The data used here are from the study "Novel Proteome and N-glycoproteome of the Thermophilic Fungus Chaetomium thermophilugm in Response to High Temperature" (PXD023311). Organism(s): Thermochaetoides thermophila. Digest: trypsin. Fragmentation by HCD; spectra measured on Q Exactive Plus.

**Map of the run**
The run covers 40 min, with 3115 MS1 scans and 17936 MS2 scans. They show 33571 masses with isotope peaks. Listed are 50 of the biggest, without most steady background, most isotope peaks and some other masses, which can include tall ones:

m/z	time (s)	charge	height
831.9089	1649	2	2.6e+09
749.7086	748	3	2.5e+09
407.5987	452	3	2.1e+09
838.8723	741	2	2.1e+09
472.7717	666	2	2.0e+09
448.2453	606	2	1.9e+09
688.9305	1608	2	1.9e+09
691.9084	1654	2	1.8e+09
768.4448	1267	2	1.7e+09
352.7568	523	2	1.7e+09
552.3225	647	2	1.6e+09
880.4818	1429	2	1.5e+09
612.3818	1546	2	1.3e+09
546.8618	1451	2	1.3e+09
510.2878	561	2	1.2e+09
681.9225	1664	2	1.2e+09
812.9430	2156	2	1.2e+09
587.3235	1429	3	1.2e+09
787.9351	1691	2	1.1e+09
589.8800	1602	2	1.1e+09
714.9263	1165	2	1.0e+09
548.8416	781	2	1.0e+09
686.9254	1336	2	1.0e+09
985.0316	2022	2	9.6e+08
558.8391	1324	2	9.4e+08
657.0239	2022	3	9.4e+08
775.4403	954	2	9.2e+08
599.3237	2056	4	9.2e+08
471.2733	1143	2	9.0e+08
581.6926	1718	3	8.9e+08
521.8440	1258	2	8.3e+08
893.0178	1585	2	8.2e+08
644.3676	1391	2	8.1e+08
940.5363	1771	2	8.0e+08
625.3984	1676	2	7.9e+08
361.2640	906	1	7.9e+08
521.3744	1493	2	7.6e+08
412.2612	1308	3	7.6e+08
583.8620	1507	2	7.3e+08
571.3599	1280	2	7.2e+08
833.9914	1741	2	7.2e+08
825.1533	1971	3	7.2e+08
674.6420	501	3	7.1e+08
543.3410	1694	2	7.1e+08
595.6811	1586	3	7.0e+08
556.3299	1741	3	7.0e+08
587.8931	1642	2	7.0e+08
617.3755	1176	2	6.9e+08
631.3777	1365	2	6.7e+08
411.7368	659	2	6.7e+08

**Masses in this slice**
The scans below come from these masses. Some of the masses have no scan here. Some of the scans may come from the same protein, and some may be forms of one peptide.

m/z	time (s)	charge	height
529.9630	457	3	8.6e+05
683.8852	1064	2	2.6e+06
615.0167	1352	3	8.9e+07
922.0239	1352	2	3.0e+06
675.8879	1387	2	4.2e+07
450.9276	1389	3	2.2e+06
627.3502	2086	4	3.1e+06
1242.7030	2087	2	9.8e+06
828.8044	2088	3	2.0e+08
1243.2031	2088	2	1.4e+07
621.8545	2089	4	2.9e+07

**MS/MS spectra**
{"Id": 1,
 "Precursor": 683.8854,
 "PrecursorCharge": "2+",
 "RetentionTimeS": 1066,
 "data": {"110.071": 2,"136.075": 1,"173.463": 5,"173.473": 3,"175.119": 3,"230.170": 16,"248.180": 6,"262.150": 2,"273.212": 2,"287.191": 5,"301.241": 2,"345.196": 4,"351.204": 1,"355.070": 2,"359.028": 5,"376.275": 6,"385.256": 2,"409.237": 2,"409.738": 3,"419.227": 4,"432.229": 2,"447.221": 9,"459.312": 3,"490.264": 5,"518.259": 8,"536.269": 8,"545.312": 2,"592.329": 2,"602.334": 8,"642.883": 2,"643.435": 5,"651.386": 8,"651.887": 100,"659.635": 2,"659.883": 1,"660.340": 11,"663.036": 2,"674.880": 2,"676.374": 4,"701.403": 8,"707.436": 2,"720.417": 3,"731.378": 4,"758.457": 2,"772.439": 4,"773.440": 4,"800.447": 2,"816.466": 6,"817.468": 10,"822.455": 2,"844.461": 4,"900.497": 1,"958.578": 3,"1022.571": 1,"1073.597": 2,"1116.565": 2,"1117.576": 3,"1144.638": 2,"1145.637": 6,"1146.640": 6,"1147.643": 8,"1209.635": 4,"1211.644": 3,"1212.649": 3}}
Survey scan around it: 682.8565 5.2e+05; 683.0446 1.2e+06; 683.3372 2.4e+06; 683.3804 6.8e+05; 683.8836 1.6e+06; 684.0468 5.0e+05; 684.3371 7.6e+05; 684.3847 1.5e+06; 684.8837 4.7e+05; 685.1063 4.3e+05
Putative IDs:
- [TMT6plex]-DSIDAIM[Oxidation]K[TMT6plex]	0.90
Peak labels:
y1+ +K[TMT6plex] 376.28
y4+ +AIM[Oxidation] 707.44
y5+ +D 822.46
y7+ +SI 1022.57
b1+ +[TMT6plex]-D 345.20
b2+ +S 432.23
b3+ +I 545.31
b4+ +D 660.34
b5+ +A 731.38
b6+ +I 844.46
y2-CH4SO+ 459.31
y4-CH4SO+ 643.44
y5-CH4SO+ 758.46
y7-CH4SO+ 958.58
a6+ 816.47
prec-CH4SO++ 651.89
prec-H2O++ 674.88
cleaved tag 230.17
Probably co-isolated: [TMT6plex]-AATEVAQTDLPPTHPIR/3 at m/z 682.71, with y1+ 175.12, y3+ 385.26, b4+ 602.33, b5+ 701.40, y6+ 720.42, b6+ 772.44, y7+ 817.47, b7+ 900.50, b9+ 1116.57

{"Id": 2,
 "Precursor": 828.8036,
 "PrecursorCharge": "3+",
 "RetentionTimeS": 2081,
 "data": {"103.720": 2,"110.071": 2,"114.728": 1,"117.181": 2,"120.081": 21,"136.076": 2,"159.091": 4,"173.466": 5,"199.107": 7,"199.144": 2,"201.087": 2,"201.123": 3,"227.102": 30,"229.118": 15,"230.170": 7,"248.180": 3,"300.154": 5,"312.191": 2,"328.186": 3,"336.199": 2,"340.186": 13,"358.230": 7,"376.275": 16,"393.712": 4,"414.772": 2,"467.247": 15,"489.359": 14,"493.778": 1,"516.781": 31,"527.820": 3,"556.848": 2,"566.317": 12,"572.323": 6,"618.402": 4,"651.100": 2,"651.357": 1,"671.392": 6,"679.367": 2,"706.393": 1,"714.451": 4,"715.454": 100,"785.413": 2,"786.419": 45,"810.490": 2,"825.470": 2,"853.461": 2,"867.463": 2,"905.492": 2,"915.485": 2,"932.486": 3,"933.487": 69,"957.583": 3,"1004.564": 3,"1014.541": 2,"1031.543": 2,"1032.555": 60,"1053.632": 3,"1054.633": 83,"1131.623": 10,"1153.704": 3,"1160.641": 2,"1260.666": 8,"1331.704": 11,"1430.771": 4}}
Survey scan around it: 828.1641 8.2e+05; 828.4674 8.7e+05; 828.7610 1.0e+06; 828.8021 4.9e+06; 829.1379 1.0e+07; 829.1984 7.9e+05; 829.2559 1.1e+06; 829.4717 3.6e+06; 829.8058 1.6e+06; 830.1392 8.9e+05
Putative IDs:
- [TMT6plex]-LNDVDFVVEAVPEIPELK[TMT6plex]	0.99
Peak labels:
y1+ +K[TMT6plex] 376.28
y2+ +L 489.36
y3+ +E 618.40
y4+ +P 715.45
y4++ 358.23
y5++ +I 414.77
y6+ +E 957.58
y7+ +P 1054.63
y7++ 527.82
y8+ +V 1153.70
b3+ +[TMT6plex]-LND 572.32
b4+ +V 671.39
b5+ +D 786.42
b6+ +F 933.49
b7+ +V 1032.56
b8+ +V 1131.62
b9+ +E 1260.67
b10+ +A 1331.70
b11+ +V 1430.77
b6-H2O+ 915.49
a6+ 905.49
a7+ 1004.56
int. PE-CO 199.11
int. VV 199.14
int. EA 201.09
int. VE-CO 201.12
int. PE 227.10
int. VE 229.12
int. VEA 300.15
int. VVE 328.19
int. PEI 340.19
int. PEIPEL 679.37
imm. F 120.08
cleaved tag 230.17

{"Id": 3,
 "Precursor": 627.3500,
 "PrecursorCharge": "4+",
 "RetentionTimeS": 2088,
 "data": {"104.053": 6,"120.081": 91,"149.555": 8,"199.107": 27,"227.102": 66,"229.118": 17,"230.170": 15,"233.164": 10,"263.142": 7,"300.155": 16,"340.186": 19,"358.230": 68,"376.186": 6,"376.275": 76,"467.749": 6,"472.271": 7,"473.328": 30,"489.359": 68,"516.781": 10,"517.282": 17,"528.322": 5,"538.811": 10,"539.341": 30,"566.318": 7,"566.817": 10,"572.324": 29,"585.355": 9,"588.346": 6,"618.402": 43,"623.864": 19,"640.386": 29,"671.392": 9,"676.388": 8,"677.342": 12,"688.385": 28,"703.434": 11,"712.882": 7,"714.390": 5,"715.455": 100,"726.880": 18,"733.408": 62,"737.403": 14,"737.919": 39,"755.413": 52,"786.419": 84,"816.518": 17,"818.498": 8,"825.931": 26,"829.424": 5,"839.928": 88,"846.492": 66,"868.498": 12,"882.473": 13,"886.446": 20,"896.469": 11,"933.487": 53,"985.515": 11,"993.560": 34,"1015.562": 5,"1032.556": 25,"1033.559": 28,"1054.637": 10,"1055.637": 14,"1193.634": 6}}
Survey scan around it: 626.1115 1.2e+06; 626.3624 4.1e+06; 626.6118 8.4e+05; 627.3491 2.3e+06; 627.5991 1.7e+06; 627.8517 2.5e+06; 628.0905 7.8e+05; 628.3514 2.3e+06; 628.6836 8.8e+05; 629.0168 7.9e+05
Putative IDs: unassigned

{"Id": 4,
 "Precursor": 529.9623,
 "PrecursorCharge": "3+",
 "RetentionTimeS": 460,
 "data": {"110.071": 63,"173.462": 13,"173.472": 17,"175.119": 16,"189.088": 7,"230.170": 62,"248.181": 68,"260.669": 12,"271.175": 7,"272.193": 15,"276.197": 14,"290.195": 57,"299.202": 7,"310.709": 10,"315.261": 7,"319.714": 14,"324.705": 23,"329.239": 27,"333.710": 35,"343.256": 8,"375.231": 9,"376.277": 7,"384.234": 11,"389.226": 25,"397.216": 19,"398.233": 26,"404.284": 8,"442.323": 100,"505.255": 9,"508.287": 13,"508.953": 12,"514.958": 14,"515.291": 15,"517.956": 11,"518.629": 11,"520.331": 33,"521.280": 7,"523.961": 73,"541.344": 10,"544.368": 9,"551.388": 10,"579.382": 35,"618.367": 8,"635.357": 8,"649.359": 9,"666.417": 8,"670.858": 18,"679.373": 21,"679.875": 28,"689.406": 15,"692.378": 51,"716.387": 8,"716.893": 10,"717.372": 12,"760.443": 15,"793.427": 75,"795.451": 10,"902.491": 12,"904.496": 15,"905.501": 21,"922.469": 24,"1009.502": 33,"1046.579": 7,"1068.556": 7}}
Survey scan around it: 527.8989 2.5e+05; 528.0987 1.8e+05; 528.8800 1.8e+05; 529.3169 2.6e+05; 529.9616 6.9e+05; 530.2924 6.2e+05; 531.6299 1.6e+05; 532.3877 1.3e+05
Putative IDs: not identified

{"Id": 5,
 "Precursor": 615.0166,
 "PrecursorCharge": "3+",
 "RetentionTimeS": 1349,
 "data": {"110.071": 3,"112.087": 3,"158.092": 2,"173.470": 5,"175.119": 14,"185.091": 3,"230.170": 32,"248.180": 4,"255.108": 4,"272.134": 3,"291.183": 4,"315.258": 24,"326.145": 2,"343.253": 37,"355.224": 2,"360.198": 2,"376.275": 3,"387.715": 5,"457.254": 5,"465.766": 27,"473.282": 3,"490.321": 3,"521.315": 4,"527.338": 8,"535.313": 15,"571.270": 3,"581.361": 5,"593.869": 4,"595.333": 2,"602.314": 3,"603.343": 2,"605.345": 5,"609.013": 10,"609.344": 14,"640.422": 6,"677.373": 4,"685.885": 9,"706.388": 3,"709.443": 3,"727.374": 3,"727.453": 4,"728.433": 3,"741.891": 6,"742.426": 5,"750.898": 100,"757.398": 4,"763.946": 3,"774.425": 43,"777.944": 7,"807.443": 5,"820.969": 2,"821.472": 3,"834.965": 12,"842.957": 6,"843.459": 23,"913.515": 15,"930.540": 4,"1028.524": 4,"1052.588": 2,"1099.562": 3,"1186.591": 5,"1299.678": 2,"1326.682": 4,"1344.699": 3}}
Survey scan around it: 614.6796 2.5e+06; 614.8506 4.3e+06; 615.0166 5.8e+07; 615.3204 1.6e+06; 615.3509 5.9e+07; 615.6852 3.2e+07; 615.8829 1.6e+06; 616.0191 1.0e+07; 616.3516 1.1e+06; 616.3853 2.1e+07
Putative IDs:
- [TMT6plex]-IPSISADRPGFLANR	0.99
Peak labels:
y1+ +R 175.12
y3+ +AN 360.20
y4+ +L 473.28
y6+ +GF 677.37
y7+ +P 774.43
y7++ 387.72
y8++ +R 465.77
y11++ +SAD 602.31
y14++ +PSI 750.90
b1+ +[TMT6plex]-I 343.25
b3+ +PS 527.34
b4+ +I 640.42
b5+ +S 727.45
b7+ +AD 913.52
b8++ +R 535.31
b11++ +PGF 685.89
b12++ +L 742.43
b13++ +A 777.94
b14++ +N 834.97
y1-NH3+ 158.09
y2-NH3+ 272.13
y7-NH3+ 757.40
y8-NH3++ 457.25
y9-NH3+ 1028.52
y10-NH3+ 1099.56
y11-NH3+ 1186.59
y12-NH3+ 1299.68
y14-H2O++ 741.89
b5-H2O+ 709.44
b8-NH3+ 1052.59
b10-H2O++ 603.34
a1+ 315.26
prec-H2O+++ 609.01
prec-NH3+++ 609.34
int. PS 185.09
int. PSISAD 571.27
imm. R-NH3 112.09
cleaved tag 230.17

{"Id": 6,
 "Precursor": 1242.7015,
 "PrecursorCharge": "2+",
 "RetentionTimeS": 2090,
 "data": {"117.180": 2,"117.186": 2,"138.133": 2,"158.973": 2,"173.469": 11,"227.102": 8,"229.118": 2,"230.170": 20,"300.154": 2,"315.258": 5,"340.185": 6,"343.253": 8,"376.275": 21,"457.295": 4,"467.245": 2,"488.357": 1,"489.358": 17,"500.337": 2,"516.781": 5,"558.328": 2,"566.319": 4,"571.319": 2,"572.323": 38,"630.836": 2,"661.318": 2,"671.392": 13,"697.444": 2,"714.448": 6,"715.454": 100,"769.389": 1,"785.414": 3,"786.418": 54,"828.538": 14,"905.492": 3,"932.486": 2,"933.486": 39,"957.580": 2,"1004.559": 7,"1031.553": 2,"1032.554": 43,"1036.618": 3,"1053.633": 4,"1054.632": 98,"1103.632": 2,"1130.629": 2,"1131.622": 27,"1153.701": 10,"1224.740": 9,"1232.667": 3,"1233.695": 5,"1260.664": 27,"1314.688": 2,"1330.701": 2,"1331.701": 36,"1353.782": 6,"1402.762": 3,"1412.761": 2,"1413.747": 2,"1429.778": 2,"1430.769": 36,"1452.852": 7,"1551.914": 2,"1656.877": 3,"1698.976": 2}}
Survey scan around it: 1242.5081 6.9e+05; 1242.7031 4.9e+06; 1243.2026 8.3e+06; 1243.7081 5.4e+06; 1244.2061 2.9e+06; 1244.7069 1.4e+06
Same neutral mass as scan 2, in a different charge state and at about the same time. Recurring here: that scan's b10+, b11+, y1+, y2+, y4+, y6+, y7+ and y8+.
Putative IDs:
- [TMT6plex]-LNDVDFVVEAVPEIPELK[TMT6plex]	0.99
Peak labels:
y1+ +K[TMT6plex] 376.28
y2+ +L 489.36
y4+ +PE 715.45
y5+ +I 828.54
y6+ +E 957.58
y7+ +P 1054.63
y8+ +V 1153.70
y9+ +A 1224.74
y10+ +E 1353.78
y11+ +V 1452.85
y12+ +V 1551.91
y13+ +F 1698.98
b1+ +[TMT6plex]-L 343.25
b2+ +N 457.30
b3+ +D 572.32
b4+ +V 671.39
b5+ +D 786.42
b6+ +F 933.49
b7+ +V 1032.55
b8+ +V 1131.62
b9+ +E 1260.66
b10+ +A 1331.70
b11+ +V 1430.77
b13+ +PE 1656.88
y4-H2O+ 697.44
y7-H2O+ 1036.62
b5-NH3+ 769.39
b11-H2O+ 1412.76
b11-NH3+ 1413.75
a1+ 315.26
a6+ 905.49
a7+ 1004.56
a8+ 1103.63
a9+ 1232.67
prec-H2O++ 1233.70
int. PE 227.10
int. VE 229.12
int. VEA 300.15
int. PEI 340.19
cleaved tag 230.17

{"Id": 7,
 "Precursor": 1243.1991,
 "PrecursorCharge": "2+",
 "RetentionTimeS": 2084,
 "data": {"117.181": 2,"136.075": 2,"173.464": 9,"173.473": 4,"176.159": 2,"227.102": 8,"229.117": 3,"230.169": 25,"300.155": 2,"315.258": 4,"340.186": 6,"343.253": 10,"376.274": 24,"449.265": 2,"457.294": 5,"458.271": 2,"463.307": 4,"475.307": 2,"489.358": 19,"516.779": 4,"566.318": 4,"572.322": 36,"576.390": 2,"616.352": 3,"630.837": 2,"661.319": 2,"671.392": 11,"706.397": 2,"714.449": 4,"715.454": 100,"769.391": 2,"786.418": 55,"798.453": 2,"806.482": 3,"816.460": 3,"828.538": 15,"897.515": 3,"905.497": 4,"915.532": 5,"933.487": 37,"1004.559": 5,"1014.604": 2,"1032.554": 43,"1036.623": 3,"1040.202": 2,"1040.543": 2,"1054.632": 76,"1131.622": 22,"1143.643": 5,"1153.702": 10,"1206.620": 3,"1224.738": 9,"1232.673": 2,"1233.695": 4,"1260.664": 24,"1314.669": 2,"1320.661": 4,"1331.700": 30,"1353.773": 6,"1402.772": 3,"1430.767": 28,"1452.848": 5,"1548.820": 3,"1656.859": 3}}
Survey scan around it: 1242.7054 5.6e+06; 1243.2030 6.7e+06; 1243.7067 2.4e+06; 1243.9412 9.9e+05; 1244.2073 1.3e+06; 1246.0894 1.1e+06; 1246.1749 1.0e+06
Putative IDs:
- [TMT6plex]-LNDVDFVVEAVPEIPELK[TMT6plex] picked at isotope +1	0.99
Peak labels:
y1+ +K[TMT6plex] 376.27
y2+ +L 489.36
y4+ +PE 715.45
y5+ +I 828.54
y7+ +PE 1054.63
y8+ +V 1153.70
y9+ +A 1224.74
y10+ +E 1353.77
y11+ +V 1452.85
b1+ +[TMT6plex]-L 343.25
b2+ +N 457.29
b3+ +D 572.32
b4+ +V 671.39
b5+ +D 786.42
b6+ +F 933.49
b7+ +V 1032.55
b8+ +V 1131.62
b9+ +E 1260.66
b10+ +A 1331.70
b11+ +V 1430.77
b13+ +PE 1656.86
y7-H2O+ 1036.62
b5-NH3+ 769.39
b10-NH3+ 1314.67
a1+ 315.26
a6+ 905.50
a7+ 1004.56
a9+ 1232.67
a11+ 1402.77
prec-H2O++ 1233.70
int. PE 227.10
int. VE 229.12
int. VEA 300.16
int. PEI 340.19
cleaved tag 230.17

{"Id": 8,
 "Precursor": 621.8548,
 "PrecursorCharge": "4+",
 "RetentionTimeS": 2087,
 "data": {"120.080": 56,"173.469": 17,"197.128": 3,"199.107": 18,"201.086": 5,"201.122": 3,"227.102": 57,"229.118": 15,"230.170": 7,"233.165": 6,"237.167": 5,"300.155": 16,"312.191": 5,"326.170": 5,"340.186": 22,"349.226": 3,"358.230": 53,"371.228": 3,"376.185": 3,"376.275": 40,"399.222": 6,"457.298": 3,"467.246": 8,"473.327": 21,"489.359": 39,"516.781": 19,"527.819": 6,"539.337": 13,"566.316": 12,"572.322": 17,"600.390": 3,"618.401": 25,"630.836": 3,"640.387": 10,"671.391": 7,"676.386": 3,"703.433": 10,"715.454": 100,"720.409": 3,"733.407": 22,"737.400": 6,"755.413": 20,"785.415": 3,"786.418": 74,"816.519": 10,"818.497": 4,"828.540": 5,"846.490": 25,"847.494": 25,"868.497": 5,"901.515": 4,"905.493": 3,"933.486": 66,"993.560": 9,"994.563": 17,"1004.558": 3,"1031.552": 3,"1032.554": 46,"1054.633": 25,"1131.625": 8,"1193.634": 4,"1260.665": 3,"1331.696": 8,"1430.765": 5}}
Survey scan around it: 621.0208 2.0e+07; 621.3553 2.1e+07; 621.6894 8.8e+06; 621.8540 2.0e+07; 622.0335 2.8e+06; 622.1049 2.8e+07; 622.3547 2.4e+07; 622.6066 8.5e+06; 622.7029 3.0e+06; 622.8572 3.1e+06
The same neutral mass as scan 2, in a different charge state and at about the same time. The peaks in common include that scan's b11+, y1+, y2+, y3+, y4+, y4++, y7+ and y7++.
Putative IDs:
- [TMT6plex]-LNDVDFVVEAVPEIPELK[TMT6plex]	0.99
Peak labels:
y1+ +K[TMT6plex] 376.28
y2+ +L 489.36
y3+ +E 618.40
y4+ +P 715.45
y4++ 358.23
y5+ +I 828.54
y7+ +PE 1054.63
y7++ 527.82
b2+ +[TMT6plex]-LN 457.30
b3+ +D 572.32
b4+ +V 671.39
b5+ +D 786.42
b6+ +F 933.49
b7+ +V 1032.55
b8+ +V 1131.63
b9+ +E 1260.67
b10+ +A 1331.70
b11+ +V 1430.77
y3-H2O+ 600.39
y4-H2O++ 349.23
a6+ 905.49
a7+ 1004.56
int. VP 197.13
int. PE-CO 199.11
int. EA 201.09
int. VE-CO 201.12
int. PE 227.10
int. VE 229.12
int. VEA 300.16
int. VPE 326.17
int. PEI 340.19
int. VVEA 399.22
imm. F 120.08
cleaved tag 230.17

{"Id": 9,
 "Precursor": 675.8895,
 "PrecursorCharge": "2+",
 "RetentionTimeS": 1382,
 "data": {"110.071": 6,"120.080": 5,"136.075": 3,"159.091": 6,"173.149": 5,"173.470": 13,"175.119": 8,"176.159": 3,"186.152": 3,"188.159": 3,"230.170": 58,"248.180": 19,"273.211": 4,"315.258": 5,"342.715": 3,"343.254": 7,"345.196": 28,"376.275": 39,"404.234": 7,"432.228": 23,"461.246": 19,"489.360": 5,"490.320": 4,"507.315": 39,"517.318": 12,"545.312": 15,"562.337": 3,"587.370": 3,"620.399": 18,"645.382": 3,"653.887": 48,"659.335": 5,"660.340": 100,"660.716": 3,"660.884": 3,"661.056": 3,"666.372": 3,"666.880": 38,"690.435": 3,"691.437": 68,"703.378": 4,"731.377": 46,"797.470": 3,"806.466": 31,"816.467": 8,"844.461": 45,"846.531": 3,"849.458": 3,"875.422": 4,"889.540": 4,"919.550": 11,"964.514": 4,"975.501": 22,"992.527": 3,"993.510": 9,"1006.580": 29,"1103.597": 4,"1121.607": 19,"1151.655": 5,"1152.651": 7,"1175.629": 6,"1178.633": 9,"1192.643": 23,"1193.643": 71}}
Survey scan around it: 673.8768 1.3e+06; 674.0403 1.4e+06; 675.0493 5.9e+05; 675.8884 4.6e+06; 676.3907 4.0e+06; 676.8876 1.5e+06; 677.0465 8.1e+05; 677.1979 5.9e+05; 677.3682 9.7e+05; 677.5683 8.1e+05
Relative to scan 1, the neutral mass is about 15.99 Da lighter. Shared peaks include that scan's b1+, b2+, b3+, b4+, b5+, b6+ and y1+. Moved by the same mass: that scan's y4+ to 691.44, y5+ to 806.47, y7+ to 1006.58.
Putative IDs:
- [TMT6plex]-DSIDAIMK[TMT6plex]	0.99
Peak labels:
y1+ +K[TMT6plex] 376.28
y2+ +M 507.32
y3+ +I 620.40
y4+ +A 691.44
y5+ +D 806.47
y6+ +I 919.55
y7+ +S 1006.58
b1+ +[TMT6plex]-D 345.20
b2+ +S 432.23
b3+ +I 545.31
b4+ +D 660.34
b5+ +A 731.38
b6+ +I 844.46
b7+ +M 975.50
a2+ 404.23
a3+ 517.32
a5+ 703.38
a6+ 816.47
prec-H2O++ 666.88
cleaved tag 230.17

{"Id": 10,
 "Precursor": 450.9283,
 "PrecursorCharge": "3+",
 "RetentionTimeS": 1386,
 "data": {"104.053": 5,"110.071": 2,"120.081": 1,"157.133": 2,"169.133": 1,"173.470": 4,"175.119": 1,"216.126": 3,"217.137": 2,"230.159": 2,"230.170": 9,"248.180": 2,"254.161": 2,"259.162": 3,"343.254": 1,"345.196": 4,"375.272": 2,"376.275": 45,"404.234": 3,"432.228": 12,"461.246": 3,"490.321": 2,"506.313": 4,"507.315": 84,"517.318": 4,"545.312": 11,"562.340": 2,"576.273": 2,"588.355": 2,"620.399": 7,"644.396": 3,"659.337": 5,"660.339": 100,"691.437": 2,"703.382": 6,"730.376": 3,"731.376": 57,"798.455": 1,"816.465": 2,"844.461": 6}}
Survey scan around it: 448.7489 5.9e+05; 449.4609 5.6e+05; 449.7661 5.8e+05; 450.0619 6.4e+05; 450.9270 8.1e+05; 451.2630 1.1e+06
Same neutral mass as scan 9, in a different charge state and at about the same time. Shared peaks include scan 9's b3+, b4+, b5+, b6+, y1+, y2+, y3+ and y4+.
Putative IDs:
- [TMT6plex]-DSIDAIMK[TMT6plex]	0.99
Peak labels:
y1+ +K[TMT6plex] 376.28
y2+ +M 507.32
y2++ 254.16
y3+ +I 620.40
y4+ +A 691.44
b1+ +[TMT6plex]-D 345.20
b2+ +S 432.23
b3+ +I 545.31
b4+ +D 660.34
b5+ +A 731.38
b6+ +I 844.46
a2+ 404.23
a3+ 517.32
a5+ 703.38
a6+ 816.47
imm. M 104.05
cleaved tag 230.17

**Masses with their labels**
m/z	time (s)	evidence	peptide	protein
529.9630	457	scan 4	no label	-
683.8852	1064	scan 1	[TMT6plex]-DSIDAIM[Oxidation]K[TMT6plex]	3-hydroxybutyryl-CoA dehydrogenase-like protein (G0S824)
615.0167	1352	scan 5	[TMT6plex]-IPSISADRPGFLANR	3-hydroxybutyryl-CoA dehydrogenase-like protein (G0S824)
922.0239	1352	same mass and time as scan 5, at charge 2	[TMT6plex]-IPSISADRPGFLANR	3-hydroxybutyryl-CoA dehydrogenase-like protein (G0S824)
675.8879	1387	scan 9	[TMT6plex]-DSIDAIMK[TMT6plex]	3-hydroxybutyryl-CoA dehydrogenase-like protein (G0S824)
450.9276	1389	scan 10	[TMT6plex]-DSIDAIMK[TMT6plex]	3-hydroxybutyryl-CoA dehydrogenase-like protein (G0S824)
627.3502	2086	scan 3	no label	-
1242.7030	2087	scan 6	[TMT6plex]-LNDVDFVVEAVPEIPELK[TMT6plex]	3-hydroxybutyryl-CoA dehydrogenase-like protein (G0S824)
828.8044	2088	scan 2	[TMT6plex]-LNDVDFVVEAVPEIPELK[TMT6plex]	3-hydroxybutyryl-CoA dehydrogenase-like protein (G0S824)
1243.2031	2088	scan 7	[TMT6plex]-LNDVDFVVEAVPEIPELK[TMT6plex] picked at isotope +1	3-hydroxybutyryl-CoA dehydrogenase-like protein (G0S824)
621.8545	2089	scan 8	[TMT6plex]-LNDVDFVVEAVPEIPELK[TMT6plex]	3-hydroxybutyryl-CoA dehydrogenase-like protein (G0S824)

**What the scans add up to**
- Scans 1, 2, 5, 6, 7, 8, 9 and 10: 3 peptides of 3-hydroxybutyryl-CoA dehydrogenase-like protein (CTHT_0029120, G0S824, Chaetomium thermophilum). These scans cover residues 107-124, 212-226 and 247-254 of its 318 residues.